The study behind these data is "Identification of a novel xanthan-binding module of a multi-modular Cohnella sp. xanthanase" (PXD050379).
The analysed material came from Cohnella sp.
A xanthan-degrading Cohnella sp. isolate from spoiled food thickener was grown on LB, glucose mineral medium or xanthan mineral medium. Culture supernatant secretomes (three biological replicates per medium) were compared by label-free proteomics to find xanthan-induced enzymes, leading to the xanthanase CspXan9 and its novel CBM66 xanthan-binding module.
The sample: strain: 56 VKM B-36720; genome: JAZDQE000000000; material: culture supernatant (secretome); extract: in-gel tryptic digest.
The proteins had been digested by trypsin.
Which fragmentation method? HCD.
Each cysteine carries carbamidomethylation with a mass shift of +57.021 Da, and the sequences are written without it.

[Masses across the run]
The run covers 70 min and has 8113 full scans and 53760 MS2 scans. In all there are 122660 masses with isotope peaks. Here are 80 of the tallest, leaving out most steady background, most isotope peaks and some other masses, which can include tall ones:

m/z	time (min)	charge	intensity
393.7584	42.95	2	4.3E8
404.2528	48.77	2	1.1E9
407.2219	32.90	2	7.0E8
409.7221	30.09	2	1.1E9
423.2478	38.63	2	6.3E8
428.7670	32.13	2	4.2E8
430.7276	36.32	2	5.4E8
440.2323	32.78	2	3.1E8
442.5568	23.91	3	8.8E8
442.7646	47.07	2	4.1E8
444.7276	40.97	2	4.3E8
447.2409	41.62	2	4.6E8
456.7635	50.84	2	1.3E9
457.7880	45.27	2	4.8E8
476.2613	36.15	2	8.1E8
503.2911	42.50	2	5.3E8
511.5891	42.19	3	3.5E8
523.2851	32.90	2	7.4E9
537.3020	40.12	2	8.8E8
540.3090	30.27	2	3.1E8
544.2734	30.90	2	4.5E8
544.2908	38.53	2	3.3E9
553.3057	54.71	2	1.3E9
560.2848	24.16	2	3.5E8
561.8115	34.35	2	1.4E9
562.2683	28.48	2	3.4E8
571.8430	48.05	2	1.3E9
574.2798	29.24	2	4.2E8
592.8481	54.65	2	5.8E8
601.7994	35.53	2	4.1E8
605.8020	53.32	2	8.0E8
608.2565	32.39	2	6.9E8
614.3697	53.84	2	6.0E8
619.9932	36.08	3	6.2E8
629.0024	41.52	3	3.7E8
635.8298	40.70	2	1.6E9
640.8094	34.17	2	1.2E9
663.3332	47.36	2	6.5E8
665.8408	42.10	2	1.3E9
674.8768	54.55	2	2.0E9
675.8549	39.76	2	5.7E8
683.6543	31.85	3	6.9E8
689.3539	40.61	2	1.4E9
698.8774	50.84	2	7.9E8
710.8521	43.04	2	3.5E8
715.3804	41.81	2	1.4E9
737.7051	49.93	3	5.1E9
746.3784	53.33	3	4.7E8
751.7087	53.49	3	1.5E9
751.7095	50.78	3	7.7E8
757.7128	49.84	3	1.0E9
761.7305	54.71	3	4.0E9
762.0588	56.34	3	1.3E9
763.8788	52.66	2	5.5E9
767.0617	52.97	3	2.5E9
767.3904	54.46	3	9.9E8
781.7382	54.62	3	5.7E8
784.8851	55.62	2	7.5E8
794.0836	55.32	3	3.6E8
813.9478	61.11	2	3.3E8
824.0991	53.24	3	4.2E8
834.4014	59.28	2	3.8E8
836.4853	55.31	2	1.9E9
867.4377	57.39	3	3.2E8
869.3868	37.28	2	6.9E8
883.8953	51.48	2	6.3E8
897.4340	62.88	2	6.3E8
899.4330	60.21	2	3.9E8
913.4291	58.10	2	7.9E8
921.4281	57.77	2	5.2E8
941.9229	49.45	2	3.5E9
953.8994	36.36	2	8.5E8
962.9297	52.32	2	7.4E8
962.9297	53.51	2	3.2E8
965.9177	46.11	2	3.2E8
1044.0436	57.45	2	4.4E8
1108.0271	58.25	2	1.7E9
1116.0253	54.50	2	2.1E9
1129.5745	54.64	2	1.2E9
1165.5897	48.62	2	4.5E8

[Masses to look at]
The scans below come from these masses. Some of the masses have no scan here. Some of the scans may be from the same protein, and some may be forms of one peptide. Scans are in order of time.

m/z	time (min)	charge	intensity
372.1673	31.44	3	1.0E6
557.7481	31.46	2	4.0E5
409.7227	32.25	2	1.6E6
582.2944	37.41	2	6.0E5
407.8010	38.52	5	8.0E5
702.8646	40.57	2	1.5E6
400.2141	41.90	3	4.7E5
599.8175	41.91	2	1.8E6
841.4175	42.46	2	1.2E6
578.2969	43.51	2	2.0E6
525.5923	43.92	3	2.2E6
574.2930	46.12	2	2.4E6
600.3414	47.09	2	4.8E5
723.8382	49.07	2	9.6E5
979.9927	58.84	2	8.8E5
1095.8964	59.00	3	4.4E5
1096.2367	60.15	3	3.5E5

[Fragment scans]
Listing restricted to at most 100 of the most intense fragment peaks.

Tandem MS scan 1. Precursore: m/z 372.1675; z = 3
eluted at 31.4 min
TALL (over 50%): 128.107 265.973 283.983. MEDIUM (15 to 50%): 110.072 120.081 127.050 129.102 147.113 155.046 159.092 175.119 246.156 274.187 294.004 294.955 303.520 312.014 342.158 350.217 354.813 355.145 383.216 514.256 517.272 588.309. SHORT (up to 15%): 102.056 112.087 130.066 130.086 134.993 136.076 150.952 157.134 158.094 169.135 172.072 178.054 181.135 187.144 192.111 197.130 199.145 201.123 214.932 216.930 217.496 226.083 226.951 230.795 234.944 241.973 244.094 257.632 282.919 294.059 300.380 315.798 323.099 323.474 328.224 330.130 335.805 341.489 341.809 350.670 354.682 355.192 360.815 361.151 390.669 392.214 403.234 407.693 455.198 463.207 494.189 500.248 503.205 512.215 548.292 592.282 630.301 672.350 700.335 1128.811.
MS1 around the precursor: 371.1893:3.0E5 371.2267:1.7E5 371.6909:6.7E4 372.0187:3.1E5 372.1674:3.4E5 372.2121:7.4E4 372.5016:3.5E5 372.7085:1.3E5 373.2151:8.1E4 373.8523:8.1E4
Ions assigned: {"y1 +R": 175.119, "y2 +A": 246.156, "y3 +H": 383.216, "y3^2": 192.111, "y4 +M": 514.256, "y4^2": 257.632, "y5 +W": 700.335, "y5^2": 350.670, "y6^2 +N": 407.693, "b2 +GN": 172.072, "y1-NH3": 158.094, "y5-NH3^2": 342.158, "y7-H2O^2": 463.207, "b2-NH3": 155.046, "imm(E)": 102.056, "imm(H)": 110.072, "imm(R-NH3)": 112.087, "imm(W)": 159.092}
Leading candidate: GNENWMHAR
Posterior probability: 0.99
Protein: Glutamate synthase large subunit (gltB, A0ABT6TBD1, Cohnella hashimotonis)

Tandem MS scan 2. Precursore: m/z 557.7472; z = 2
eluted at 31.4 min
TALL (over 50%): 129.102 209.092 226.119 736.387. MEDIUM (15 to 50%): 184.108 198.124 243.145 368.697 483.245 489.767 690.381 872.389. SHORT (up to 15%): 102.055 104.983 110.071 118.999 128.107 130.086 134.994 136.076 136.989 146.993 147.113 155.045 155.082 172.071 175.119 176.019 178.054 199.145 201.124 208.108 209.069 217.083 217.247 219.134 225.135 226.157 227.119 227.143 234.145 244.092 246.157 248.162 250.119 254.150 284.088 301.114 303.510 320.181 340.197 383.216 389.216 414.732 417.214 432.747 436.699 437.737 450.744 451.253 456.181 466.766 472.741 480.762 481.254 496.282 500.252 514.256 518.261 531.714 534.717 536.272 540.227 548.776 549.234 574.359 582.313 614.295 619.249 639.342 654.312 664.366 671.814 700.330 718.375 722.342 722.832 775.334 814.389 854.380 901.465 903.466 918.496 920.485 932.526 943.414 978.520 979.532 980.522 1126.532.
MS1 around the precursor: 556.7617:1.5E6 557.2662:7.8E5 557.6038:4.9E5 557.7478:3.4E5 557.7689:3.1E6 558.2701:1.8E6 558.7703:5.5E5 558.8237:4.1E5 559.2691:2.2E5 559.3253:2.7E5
The same neutral mass as scan 1, in a different charge state and at about the same time. The peaks in common include scan 1's b2, y1, y2, y3, y4 and y5.
Ions assigned: {"y1 +R": 175.119, "y2 +A": 246.157, "y3 +H": 383.216, "y4 +M": 514.256, "y5 +W": 700.330, "y6 +N": 814.389, "y7 +E": 943.414, "b2 +GN": 172.071, "b3 +E": 301.114, "b2-NH3": 155.045, "b3-NH3": 284.088, "prec-NH3^2": 549.234, "imm(E)": 102.055, "imm(H)": 110.071}
Leading candidate: GNENWMHAR
Posterior probability: 0.90
Protein: Glutamate synthase large subunit (gltB, A0ABT6TBD1, Cohnella hashimotonis)

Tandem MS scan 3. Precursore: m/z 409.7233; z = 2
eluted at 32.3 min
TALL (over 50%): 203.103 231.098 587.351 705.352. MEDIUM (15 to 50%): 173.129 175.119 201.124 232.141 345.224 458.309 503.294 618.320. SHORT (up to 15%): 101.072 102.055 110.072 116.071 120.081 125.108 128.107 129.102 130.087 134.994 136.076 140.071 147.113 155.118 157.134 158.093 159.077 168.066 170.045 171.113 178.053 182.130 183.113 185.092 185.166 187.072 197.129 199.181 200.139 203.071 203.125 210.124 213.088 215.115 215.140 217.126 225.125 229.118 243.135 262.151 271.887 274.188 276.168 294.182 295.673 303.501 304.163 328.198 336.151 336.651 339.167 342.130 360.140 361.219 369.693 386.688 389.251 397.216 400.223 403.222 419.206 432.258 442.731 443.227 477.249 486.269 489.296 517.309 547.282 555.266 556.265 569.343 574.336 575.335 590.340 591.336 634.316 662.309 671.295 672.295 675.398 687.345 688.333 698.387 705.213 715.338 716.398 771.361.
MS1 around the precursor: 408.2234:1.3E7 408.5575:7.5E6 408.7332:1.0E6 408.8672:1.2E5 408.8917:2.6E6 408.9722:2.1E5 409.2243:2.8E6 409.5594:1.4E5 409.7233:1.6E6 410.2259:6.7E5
Ions assigned: {"y1 +R": 175.119, "y2 +G": 232.141, "y3 +I": 345.224, "y4 +I": 458.309, "y5 +E": 587.351, "y5^2": 294.182, "y6 +E": 716.398, "b2 +TE": 231.098, "b3 +E": 360.140, "y1-NH3": 158.093, "y2-NH3": 215.115, "y3-NH3": 328.198, "y5-H2O": 569.343, "y6-H2O": 698.387, "b2-H2O": 213.088, "b3-H2O": 342.130, "a2": 203.103, "prec-H2O^2": 400.223, "int(IG)": 171.113, "int(EI-CO)": 215.140, "int(EI-H2O)": 225.125, "int(EI)": 243.135, "imm(E)": 102.055}
Leading candidate: TEEIIGR via the M+1 peak
Posterior probability: 0.90
Protein: Aldo/keto reductase (KB449_11430, A0ABT6THZ2, Cohnella hashimotonis)

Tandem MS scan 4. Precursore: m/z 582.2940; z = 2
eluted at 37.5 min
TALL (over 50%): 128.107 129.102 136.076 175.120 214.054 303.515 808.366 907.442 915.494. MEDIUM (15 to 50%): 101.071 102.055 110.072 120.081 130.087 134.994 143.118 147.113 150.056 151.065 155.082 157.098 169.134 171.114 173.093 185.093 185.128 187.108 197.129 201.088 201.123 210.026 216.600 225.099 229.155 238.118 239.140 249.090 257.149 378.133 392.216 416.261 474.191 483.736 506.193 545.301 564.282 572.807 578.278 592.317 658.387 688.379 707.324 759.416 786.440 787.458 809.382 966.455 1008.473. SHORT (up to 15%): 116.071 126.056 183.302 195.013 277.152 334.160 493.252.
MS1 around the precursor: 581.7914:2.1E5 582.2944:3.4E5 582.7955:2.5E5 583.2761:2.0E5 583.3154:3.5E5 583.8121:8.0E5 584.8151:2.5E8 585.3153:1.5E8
Ions assigned: {"y1 +R": 175.120, "y4 +GAL": 416.261, "y5 +E": 545.301, "y6 +L": 658.387, "y7 +Q": 786.440, "y8 +E": 915.494, "b2 +TM[Oxidation]": 249.090, "b3 +E": 378.133, "b4 +Q": 506.193, "b2-CH4SO": 185.093, "imm(Q)": 101.071, "imm(E)": 102.055}
Leading candidate: TM[Oxidation]EQLEGALR
Posterior probability: 0.99
Protein: Aldo/keto reductase (KB449_11430, A0ABT6THZ2, Cohnella hashimotonis)

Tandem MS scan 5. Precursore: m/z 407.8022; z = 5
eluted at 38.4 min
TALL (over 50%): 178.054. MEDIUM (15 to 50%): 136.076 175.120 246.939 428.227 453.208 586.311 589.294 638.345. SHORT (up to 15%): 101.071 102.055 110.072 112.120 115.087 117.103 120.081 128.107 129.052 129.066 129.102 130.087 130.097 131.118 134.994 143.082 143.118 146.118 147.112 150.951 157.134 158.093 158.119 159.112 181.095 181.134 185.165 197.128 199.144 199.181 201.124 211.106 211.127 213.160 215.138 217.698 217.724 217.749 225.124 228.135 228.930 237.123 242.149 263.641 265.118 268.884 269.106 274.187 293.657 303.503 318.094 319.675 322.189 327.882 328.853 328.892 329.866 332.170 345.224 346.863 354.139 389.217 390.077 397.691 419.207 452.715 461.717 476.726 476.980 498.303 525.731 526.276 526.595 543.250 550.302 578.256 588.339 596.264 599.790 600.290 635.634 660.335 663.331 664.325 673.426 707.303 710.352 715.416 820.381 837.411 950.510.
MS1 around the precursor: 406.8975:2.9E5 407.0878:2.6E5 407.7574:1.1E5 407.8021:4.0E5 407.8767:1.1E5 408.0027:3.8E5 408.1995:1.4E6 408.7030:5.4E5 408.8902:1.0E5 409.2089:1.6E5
Ions assigned: {"y1 +R": 175.120, "y3 +VD": 389.217, "y4 +H": 526.276, "y4^2": 263.641, "y5 +H": 663.331, "y5^2": 332.170, "y6^2 +M": 397.691, "y7^2 +Q": 461.717, "y8^2 +Y": 543.250, "y9^2 +L": 599.790, "y10^2 +E": 664.325, "y12^3 +HI": 526.595, "b2 +LQ": 242.149, "b7": 837.411, "b7^2": 419.207, "b8 +L": 950.510, "y1-NH3": 158.093, "y7-H2O^2": 452.715, "y7-NH3^2": 453.208, "b2-NH3": 225.124, "b5-NH3": 578.256, "b7-NH3": 820.381, "int(TDH)": 354.139, "imm(Q)": 101.071, "imm(E)": 102.055, "imm(H)": 110.072, "imm(Y)": 136.076, "y9^2 13C": 600.290}
Leading candidate: LQTDHIELYQMHHVDR
Posterior probability: 0.99
Protein: Aldo/keto reductase (KB449_11430, A0ABT6THZ2, Cohnella hashimotonis)

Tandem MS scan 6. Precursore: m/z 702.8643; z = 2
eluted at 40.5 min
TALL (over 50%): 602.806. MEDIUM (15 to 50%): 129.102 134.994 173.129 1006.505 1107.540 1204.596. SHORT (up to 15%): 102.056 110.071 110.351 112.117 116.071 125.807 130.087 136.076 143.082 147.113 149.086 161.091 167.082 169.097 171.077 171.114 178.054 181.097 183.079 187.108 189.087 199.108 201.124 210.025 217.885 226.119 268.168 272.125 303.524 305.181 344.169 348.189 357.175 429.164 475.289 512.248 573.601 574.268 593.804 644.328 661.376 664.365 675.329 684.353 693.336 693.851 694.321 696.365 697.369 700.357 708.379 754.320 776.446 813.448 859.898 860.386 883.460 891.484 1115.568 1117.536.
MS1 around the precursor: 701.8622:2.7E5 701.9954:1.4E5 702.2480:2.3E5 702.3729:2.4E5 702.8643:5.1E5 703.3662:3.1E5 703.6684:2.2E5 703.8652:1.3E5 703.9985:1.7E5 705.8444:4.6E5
Ions assigned: {"y1 +K": 147.113, "y3 +SA": 305.181, "y5 +GI": 475.289, "y8 +STL": 776.446, "y9 +D": 891.484, "y10 +D": 1006.505, "y11 +T": 1107.540, "y12 +P": 1204.596, "y12^2": 602.806, "b2 +TV": 201.124, "y1-H2O": 129.102, "y1-NH3": 130.087, "y12-H2O^2": 593.804, "a2": 173.129, "prec-H2O^2": 693.851, "int(ST-CO)": 161.091, "int(ST-H2O)": 171.077, "int(LG)": 171.114, "int(PT-H2O)": 181.097, "int(ST)": 189.087, "int(PT)": 199.108, "int(PTDD)": 429.164}
Leading candidate: TVPTDDSTLGISAK
Posterior probability: 0.99
Protein: Glutamate synthase large subunit (gltB, A0ABT6TBD1, Cohnella hashimotonis)

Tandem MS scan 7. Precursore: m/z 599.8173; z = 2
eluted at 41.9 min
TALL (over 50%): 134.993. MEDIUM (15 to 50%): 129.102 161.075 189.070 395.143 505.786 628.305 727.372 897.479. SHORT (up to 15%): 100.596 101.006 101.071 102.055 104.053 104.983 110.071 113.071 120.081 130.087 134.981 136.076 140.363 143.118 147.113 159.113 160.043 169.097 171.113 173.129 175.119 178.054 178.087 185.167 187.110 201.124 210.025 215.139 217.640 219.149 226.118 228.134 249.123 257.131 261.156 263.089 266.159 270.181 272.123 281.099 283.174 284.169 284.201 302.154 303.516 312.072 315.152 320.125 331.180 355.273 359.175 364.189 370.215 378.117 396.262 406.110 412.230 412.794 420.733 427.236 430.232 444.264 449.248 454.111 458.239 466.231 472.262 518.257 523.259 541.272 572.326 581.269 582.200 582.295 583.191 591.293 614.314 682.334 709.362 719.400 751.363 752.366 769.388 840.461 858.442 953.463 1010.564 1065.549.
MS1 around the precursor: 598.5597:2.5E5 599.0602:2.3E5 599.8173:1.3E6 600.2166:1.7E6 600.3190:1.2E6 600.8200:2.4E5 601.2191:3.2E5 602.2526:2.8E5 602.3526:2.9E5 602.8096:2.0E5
Ions assigned: {"y1 +K": 147.113, "y2 +H": 284.169, "y3 +Q": 412.230, "y4 +E": 541.272, "y5 +S": 628.305, "y6 +V": 727.372, "y6^2": 364.189, "y7 +L": 840.461, "y7^2": 420.733, "y8 +G": 897.479, "y8^2": 449.248, "y9 +L": 1010.564, "y9^2": 505.786, "b2 +GM": 189.070, "b3 +L": 302.154, "b4 +G": 359.175, "b5 +L": 472.262, "y1-H2O": 129.102, "y1-NH3": 130.087, "y2-H2O": 266.159, "y4-H2O": 523.259, "y6-H2O": 709.362, "b8-H2O": 769.388, "b10-NH3^2": 518.257, "a2": 161.075, "a4": 331.180, "a5": 444.264, "int(LG-CO)": 143.118, "int(VS-CO)": 159.113, "int(VS-H2O)": 169.097, "int(LG)": 171.113, "int(VS)": 187.110, "int(GLV)": 270.181, "imm(Q)": 101.071, "imm(E)": 102.055, "imm(M)": 104.053, "imm(H)": 110.071}
Leading candidate: GMLGLVSEQHK
Posterior probability: 0.99
Protein: Aldo/keto reductase (KB449_11430, A0ABT6THZ2, Cohnella hashimotonis)

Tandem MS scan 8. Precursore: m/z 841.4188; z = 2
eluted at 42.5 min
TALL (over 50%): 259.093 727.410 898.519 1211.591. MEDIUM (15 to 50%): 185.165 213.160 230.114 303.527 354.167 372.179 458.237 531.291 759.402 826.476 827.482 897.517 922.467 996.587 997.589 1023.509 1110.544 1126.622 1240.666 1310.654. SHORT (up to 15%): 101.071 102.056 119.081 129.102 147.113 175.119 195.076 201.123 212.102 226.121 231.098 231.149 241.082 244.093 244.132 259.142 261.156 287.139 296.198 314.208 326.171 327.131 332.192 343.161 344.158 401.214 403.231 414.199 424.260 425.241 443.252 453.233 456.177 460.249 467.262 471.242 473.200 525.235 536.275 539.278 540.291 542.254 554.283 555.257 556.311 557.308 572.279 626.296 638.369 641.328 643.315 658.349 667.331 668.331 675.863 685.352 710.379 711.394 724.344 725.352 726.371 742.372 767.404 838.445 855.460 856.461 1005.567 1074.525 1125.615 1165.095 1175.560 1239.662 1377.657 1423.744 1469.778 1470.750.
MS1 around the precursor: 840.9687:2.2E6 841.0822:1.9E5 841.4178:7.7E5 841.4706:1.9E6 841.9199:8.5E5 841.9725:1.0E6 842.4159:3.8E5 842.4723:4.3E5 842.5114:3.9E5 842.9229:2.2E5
Ions assigned: {"y1 +R": 175.119, "y3 +PE": 401.214, "y4 +G": 458.237, "y5 +V": 557.308, "y6 +T": 658.349, "y7 +T": 759.402, "y8 +Y": 922.467, "y9 +T": 1023.509, "y10 +S": 1110.544, "y11 +T": 1211.591, "y12 +V": 1310.654, "y13 +I": 1423.744, "b2 +EE": 259.093, "b3 +I": 372.179, "b4 +V": 471.242, "y2-NH3": 287.139, "y6-NH3": 641.328, "b2-H2O": 241.082, "b3-H2O": 354.167, "b4-H2O": 453.233, "b5-H2O": 554.283, "b7-H2O": 742.372, "a1": 102.056, "a2": 231.098, "a4": 443.252, "int(IVT-H2O)": 296.198, "int(IVT)": 314.208}
Leading candidate: EEIVTSTYTTVGPER
Posterior probability: 0.99
Protein: Glutamate synthase large subunit (gltB, A0ABT6TBD1, Cohnella hashimotonis)

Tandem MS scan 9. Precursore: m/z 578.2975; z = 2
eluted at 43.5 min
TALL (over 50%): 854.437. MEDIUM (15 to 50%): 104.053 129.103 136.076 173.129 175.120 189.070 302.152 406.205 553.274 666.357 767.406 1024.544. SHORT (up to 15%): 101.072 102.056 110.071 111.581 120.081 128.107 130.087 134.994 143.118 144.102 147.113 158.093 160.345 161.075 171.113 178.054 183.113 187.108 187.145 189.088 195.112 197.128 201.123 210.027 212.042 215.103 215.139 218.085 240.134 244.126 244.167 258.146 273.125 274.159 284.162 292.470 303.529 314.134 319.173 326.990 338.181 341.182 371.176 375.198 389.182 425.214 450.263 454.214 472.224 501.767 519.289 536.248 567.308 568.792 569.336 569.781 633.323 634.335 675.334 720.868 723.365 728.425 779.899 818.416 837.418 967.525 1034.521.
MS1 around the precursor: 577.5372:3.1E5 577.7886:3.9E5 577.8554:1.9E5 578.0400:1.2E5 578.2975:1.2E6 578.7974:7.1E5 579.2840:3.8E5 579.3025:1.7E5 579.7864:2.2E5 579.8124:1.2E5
Ions assigned: {"y1 +R": 175.120, "y2 +Y": 338.181, "y3 +S": 425.214, "y4 +Q": 553.274, "y5 +I": 666.357, "y6 +T": 767.406, "y7 +S": 854.437, "y8 +I": 967.525, "y9 +G": 1024.544, "b2 +MG": 189.070, "b3 +I": 302.152, "b4 +S": 389.182, "b8": 818.416, "y1-NH3": 158.093, "y4-NH3": 536.248, "y6-H2O^2": 375.198, "y7-NH3": 837.418, "b4-H2O": 371.176, "b5-H2O": 472.224, "a2": 161.075, "a3": 274.159, "prec-NH3^2": 569.781, "int(GI-CO)": 143.118, "int(GI)": 171.113, "int(IS-CO)": 173.129, "int(IS-H2O)": 183.113, "int(TI-CO)": 187.145, "int(ST)": 189.088, "int(TI-H2O)": 197.128, "int(IS)": 201.123, "int(TI)": 215.139, "int(GIS-H2O)": 240.134, "int(GIS)": 258.146, "imm(Q)": 101.072, "imm(M)": 104.053, "imm(Y)": 136.076}
Leading candidate: MGISTIQSYR
Posterior probability: 0.99
Protein: Glutamate synthase large subunit (gltB, A0ABT6TBD1, Cohnella hashimotonis)

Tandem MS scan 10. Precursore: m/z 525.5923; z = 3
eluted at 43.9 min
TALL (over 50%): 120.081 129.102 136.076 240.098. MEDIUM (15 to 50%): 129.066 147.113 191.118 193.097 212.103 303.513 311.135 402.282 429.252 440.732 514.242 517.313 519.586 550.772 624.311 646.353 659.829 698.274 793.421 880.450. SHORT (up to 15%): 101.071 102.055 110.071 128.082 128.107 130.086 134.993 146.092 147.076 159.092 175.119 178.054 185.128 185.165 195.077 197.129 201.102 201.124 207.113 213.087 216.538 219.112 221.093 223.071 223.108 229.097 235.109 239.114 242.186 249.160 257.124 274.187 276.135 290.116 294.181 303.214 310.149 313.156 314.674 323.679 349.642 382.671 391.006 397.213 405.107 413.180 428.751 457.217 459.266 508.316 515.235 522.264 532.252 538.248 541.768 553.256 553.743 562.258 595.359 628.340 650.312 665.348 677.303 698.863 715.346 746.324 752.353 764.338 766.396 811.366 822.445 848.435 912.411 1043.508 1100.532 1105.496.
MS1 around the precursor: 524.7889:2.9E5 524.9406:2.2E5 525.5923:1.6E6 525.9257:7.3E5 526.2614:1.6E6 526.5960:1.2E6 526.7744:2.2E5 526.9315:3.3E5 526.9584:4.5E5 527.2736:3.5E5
Ions assigned: {"y1 +K": 147.113, "y2 +R": 303.214, "y3 +V": 402.282, "y4 +D": 517.313, "y5 +E": 646.353, "y5^2": 323.679, "y6 +F": 793.421, "y6^2": 397.213, "y7 +S": 880.450, "y7^2": 440.732, "y8 +Y": 1043.508, "y8^2": 522.264, "y9 +G": 1100.532, "y9^2": 550.772, "y10^2 +F": 624.311, "y11^2 +A": 659.829, "b2 +QQ": 257.124, "b5 +AFG": 532.252, "y1-H2O": 129.102, "y1-NH3": 130.086, "y5-H2O": 628.340, "y5-H2O^2": 314.674, "y9-H2O^2": 541.768, "y12-NH3^2": 715.346, "b2-H2O": 239.114, "b2-NH3": 240.098, "b3-H2O": 310.149, "b3-NH3": 311.135, "b4-H2O": 457.217, "b5-H2O": 514.242, "b6-H2O": 677.303, "b7-H2O": 764.338, "a1": 101.071, "prec-H2O^3": 519.586, "int(AF-CO)": 191.118, "int(GY-CO)": 193.097, "int(SF-CO)": 207.113, "int(AF)": 219.112, "int(GY)": 221.093, "int(SF)": 235.109, "int(AFG)": 276.135, "imm(E)": 102.055, "imm(F)": 120.081, "imm(Y)": 136.076}
Leading candidate: QQAFGYSFEDVRK
Posterior probability: 0.99
Protein: Glutamate synthase large subunit (gltB, A0ABT6TBD1, Cohnella hashimotonis)

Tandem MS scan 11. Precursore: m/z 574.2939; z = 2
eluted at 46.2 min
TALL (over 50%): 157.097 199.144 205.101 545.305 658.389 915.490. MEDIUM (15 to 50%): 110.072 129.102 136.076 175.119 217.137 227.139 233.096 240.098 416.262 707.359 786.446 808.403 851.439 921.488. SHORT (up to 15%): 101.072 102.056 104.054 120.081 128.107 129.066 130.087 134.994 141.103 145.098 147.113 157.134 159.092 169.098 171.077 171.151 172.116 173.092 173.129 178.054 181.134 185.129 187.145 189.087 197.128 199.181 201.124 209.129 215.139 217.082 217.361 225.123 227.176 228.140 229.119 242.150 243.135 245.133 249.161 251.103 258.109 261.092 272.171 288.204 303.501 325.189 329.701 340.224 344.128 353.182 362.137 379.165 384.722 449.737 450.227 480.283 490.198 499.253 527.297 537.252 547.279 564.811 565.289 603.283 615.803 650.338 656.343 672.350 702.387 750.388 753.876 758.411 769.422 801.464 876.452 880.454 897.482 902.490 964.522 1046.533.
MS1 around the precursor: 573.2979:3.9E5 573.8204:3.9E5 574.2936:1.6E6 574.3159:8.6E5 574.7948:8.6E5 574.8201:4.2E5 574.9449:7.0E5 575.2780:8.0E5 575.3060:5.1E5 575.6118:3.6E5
Against scan 4, this peptide measures about 16.00 Da lighter. The peaks in common include that scan's y1, y4, y5, y6, y7 and y8. Moved by the same mass: scan 4's b2 to 233.096, b3 to 362.137, b4 to 490.198.
Ions assigned: {"y1 +R": 175.119, "y2 +L": 288.204, "y4 +GA": 416.262, "y5 +E": 545.305, "y6 +L": 658.389, "y6^2": 329.701, "y7 +Q": 786.446, "y8 +E": 915.490, "y9 +M": 1046.533, "b2 +TM": 233.096, "b3 +E": 362.137, "b4 +Q": 490.198, "b5 +L": 603.283, "y5-H2O": 527.297, "y7-NH3": 769.422, "y7-H2O^2": 384.722, "y8-H2O": 897.482, "y8-NH3^2": 449.737, "b3-H2O": 344.128, "a2": 205.101, "prec-H2O^2": 565.289, "int(EGA-H2O)": 240.098, "int(GAL)": 242.150, "int(EGA)": 258.109, "imm(Q)": 101.072, "imm(E)": 102.056, "imm(M)": 104.054}
Leading candidate: TMEQLEGALR
Posterior probability: 0.99
Protein: Aldo/keto reductase (KB449_11430, A0ABT6THZ2, Cohnella hashimotonis)

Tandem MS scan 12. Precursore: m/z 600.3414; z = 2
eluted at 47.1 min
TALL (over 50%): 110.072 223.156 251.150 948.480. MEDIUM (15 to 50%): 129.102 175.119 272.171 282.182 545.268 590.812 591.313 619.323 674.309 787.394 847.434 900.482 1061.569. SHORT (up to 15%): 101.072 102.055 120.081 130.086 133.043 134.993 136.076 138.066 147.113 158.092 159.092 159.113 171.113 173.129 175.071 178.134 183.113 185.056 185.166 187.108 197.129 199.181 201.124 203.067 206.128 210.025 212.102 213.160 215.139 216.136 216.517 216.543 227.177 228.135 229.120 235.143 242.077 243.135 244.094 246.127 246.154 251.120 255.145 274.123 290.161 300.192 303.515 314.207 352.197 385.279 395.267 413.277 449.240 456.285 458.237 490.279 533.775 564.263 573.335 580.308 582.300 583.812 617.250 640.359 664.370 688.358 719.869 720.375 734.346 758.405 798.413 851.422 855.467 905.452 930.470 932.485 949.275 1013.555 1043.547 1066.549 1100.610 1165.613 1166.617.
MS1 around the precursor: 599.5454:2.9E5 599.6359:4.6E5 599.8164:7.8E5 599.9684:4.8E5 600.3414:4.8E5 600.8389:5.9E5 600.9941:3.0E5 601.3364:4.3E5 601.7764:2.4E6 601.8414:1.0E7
Ions assigned: {"y1 +R": 175.119, "y2 +P": 272.171, "y4 +GE": 458.237, "y5 +S": 545.268, "y6 +E": 674.309, "y7 +L": 787.394, "y8 +L": 900.482, "y9 +I": 1013.555, "y10 +S": 1100.610, "b2 +VS": 187.108, "b3 +I": 300.192, "b4 +L": 413.277, "y1-NH3": 158.092, "y2-NH3": 255.145, "b3-H2O": 282.182, "b4-H2O": 395.267, "a2": 159.113, "a4": 385.279, "imm(E)": 102.055}
Leading candidate: VSILLESGEPR
Posterior probability: 0.90
Protein: Glutamate synthase large subunit (gltB, A0ABT6TBD1, Cohnella hashimotonis)

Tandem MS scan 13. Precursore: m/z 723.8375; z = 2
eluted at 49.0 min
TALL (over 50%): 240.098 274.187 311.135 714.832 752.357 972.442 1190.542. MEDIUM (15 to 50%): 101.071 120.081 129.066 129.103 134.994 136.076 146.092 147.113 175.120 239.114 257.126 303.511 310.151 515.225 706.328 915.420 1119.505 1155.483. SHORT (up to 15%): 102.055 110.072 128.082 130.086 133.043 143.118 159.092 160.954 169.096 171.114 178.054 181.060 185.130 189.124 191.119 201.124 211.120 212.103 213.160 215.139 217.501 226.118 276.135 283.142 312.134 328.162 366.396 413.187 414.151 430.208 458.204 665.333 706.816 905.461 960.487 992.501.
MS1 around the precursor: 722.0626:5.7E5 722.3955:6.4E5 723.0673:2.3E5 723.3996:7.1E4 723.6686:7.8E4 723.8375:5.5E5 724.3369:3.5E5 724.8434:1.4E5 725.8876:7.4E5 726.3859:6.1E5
Relative to scan 10, the neutral mass is about 128.09 Da lighter. Recurring here: scan 10's b2. Moved by the same mass: scan 10's y2 to 175.120 (y1 here), y3 to 274.187 (y2 here), y6 to 665.333 (y5 here), y7 to 752.357 (y6 here), y8 to 915.420 (y7 here).
Ions assigned: {"y1 +R": 175.120, "y2 +V": 274.187, "y5 +FED": 665.333, "y6 +S": 752.357, "y7 +Y": 915.420, "y8 +G": 972.442, "y9 +F": 1119.505, "y10 +A": 1190.542, "b2 +QQ": 257.126, "b3 +A": 328.162, "b2-H2O": 239.114, "b2-NH3": 240.098, "b3-H2O": 310.151, "b3-NH3": 311.135, "b4-NH3": 458.204, "b5-NH3": 515.225, "b10-H2O": 1155.483, "a1": 101.071, "prec-H2O^2": 714.832, "int(AFG)": 276.135, "imm(E)": 102.055, "imm(F)": 120.081, "imm(Y)": 136.076}
Leading candidate: QQAFGYSFEDVR
Posterior probability: 0.99
Protein: Glutamate synthase large subunit (gltB, A0ABT6TBD1, Cohnella hashimotonis)

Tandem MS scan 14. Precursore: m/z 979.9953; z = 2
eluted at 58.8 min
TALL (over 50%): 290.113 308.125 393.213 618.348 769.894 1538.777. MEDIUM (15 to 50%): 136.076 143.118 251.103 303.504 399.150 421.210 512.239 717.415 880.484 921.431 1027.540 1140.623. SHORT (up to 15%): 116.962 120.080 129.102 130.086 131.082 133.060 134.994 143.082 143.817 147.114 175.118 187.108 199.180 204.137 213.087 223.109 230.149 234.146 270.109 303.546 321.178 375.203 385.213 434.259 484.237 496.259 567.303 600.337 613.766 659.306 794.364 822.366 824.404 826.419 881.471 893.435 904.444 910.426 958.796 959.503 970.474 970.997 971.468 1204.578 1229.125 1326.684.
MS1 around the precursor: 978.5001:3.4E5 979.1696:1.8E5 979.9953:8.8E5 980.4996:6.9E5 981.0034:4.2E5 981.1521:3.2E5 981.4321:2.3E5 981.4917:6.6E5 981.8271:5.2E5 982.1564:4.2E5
Ions assigned: {"y1 +K": 147.114, "y2 +S": 234.146, "y3 +S": 321.178, "y4 +L": 434.259, "y6 +PS": 618.348, "y7 +V": 717.415, "y8 +Y": 880.484, "y9 +F": 1027.540, "y10 +I": 1140.623, "y12 +GE": 1326.684, "y14 +PD": 1538.777, "y14^2": 769.894, "b2 +YS": 251.103, "b3 +G": 308.125, "b4 +I": 421.210, "y1-H2O": 129.102, "y1-NH3": 130.086, "y6-H2O": 600.337, "b3-H2O": 290.113, "a2": 223.109, "a4": 393.213, "prec-H2O^2": 970.997, "prec-NH3^2": 971.468, "int(PD)": 213.087, "int(PDG)": 270.109, "int(PDGE)": 399.150, "int(PDGEI)": 512.239, "int(PDGEIF)": 659.306, "imm(F)": 120.080, "imm(Y)": 136.076}
Leading candidate: YSGIPDGEIFYVPSLSSK
Posterior probability: 0.99
Protein: Glutamate synthase large subunit (gltB, A0ABT6TBD1, Cohnella hashimotonis)

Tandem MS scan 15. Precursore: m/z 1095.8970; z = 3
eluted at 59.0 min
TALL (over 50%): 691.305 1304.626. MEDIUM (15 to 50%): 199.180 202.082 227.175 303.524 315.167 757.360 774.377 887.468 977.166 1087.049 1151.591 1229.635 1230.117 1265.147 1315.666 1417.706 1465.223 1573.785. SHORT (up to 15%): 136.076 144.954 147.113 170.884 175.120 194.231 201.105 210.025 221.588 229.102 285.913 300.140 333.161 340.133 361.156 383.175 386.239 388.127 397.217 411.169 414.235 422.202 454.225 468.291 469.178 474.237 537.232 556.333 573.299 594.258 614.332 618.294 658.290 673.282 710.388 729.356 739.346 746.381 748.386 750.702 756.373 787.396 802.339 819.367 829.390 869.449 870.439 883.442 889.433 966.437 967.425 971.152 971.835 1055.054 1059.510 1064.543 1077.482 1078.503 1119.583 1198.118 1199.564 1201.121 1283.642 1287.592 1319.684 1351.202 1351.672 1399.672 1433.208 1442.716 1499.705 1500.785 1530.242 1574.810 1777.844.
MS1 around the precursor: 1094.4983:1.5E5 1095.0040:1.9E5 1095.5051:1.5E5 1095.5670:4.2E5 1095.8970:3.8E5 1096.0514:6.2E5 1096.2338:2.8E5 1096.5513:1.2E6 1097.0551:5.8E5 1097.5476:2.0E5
Ions assigned: {"y1 +R": 175.120, "y6": 774.377, "y7 +L": 887.468, "y20^2": 1087.049, "y21^2 +E": 1151.591, "y22^2 +V": 1201.121, "y23^2 +G": 1229.635, "y24^2 +A": 1265.147, "y25^2 +T": 1315.666, "y26^2 +A": 1351.202, "y28^2 +PM": 1465.223, "b2 +II": 227.175, "y6-H2O": 756.373, "y6-NH3": 757.360, "y7-H2O": 869.449, "y7-NH3": 870.439, "a2": 199.180, "int(PMA)": 300.140, "imm(Y)": 136.076}
Leading candidate: IIEPMATAGVEPLASMGYDAPLAVLSDRP[Oxidation]QR via the M+1 peak
Posterior probability: 0.50
Alternatives: IIEPMATAGVEPLASM[Oxidation]GYDAPLAVLSDRPQR via the M+1 peak 0.40; none of these 0.10
Protein: Glutamate synthase large subunit (gltB, A0ABT6TBD1, Cohnella hashimotonis)

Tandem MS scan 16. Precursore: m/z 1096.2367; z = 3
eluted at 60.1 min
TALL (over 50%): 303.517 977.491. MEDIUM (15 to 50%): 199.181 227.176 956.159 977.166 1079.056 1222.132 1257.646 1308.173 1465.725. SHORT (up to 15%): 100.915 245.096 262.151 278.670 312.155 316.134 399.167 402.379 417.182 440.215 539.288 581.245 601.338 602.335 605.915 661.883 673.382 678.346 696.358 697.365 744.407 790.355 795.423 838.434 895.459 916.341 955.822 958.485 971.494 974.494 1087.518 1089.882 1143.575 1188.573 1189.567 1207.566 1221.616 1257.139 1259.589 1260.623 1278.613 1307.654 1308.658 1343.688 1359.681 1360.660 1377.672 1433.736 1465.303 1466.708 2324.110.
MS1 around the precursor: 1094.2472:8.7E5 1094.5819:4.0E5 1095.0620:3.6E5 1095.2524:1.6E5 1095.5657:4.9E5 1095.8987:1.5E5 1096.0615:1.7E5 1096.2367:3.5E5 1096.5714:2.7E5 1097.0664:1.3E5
Ions assigned: {"y4^2": 278.670, "y12^2": 661.883, "y20^2": 1079.056, "y21^2 +E": 1143.575, "y23^2 +GV": 1221.616, "y24^2 +A": 1257.139, "y25^2 +T": 1307.654, "b2 +II": 227.176, "a2": 199.181, "prec-NH3^3": 1089.882, "y24^2 13C": 1257.646}
Leading candidate: IIEPM[Oxidation]ATAGVEPLASMGYDAPLAVLSDRPQR via the M+2 peak
Posterior probability: 0.85
Alternatives: none of these 0.15
Protein: Glutamate synthase large subunit (gltB, A0ABT6TBD1, Cohnella hashimotonis)

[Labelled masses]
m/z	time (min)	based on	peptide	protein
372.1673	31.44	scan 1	GNENWMHAR	gltB
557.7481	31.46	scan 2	GNENWMHAR	gltB
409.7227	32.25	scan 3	TEEIIGR via the M+1 peak	Aldo/keto reductase (A0ABT6THZ2)
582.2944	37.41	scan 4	TM[Oxidation]EQLEGALR	Aldo/keto reductase (A0ABT6THZ2)
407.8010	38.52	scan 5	LQTDHIELYQMHHVDR	Aldo/keto reductase (A0ABT6THZ2)
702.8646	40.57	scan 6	TVPTDDSTLGISAK	gltB
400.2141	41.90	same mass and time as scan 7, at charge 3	GMLGLVSEQHK	Aldo/keto reductase (A0ABT6THZ2)
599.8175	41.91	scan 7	GMLGLVSEQHK	Aldo/keto reductase (A0ABT6THZ2)
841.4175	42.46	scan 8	EEIVTSTYTTVGPER	gltB
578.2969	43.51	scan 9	MGISTIQSYR	gltB
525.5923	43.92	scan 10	QQAFGYSFEDVRK	gltB
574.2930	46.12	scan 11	TMEQLEGALR	Aldo/keto reductase (A0ABT6THZ2)
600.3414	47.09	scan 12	VSILLESGEPR	gltB
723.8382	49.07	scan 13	QQAFGYSFEDVR	gltB
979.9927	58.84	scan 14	YSGIPDGEIFYVPSLSSK	gltB
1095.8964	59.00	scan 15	IIEPMATAGVEPLASMGYDAPLAVLSDRP[Oxidation]QR via the M+1 peak (site uncertain)	gltB
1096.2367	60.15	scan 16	IIEPM[Oxidation]ATAGVEPLASMGYDAPLAVLSDRPQR via the M+2 peak	gltB

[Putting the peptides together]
- Scans 1, 2, 6, 8, 9, 10, 12, 13, 14, 15 and 16: 9 peptides of Glutamate synthase large subunit (gltB, A0ABT6TBD1, Cohnella hashimotonis). These scans cover residues 129-142, 182-199, 263-271, 472-515, 537-551, 663-673 and 734-743 of its 1531 residues.
- Scans 3, 4, 5, 7 and 11: 4 peptides of Aldo/keto reductase (KB449_11430, A0ABT6THZ2, Cohnella hashimotonis). These scans cover residues 62-68, 119-134, 178-188 and 286-295 of its 325 residues.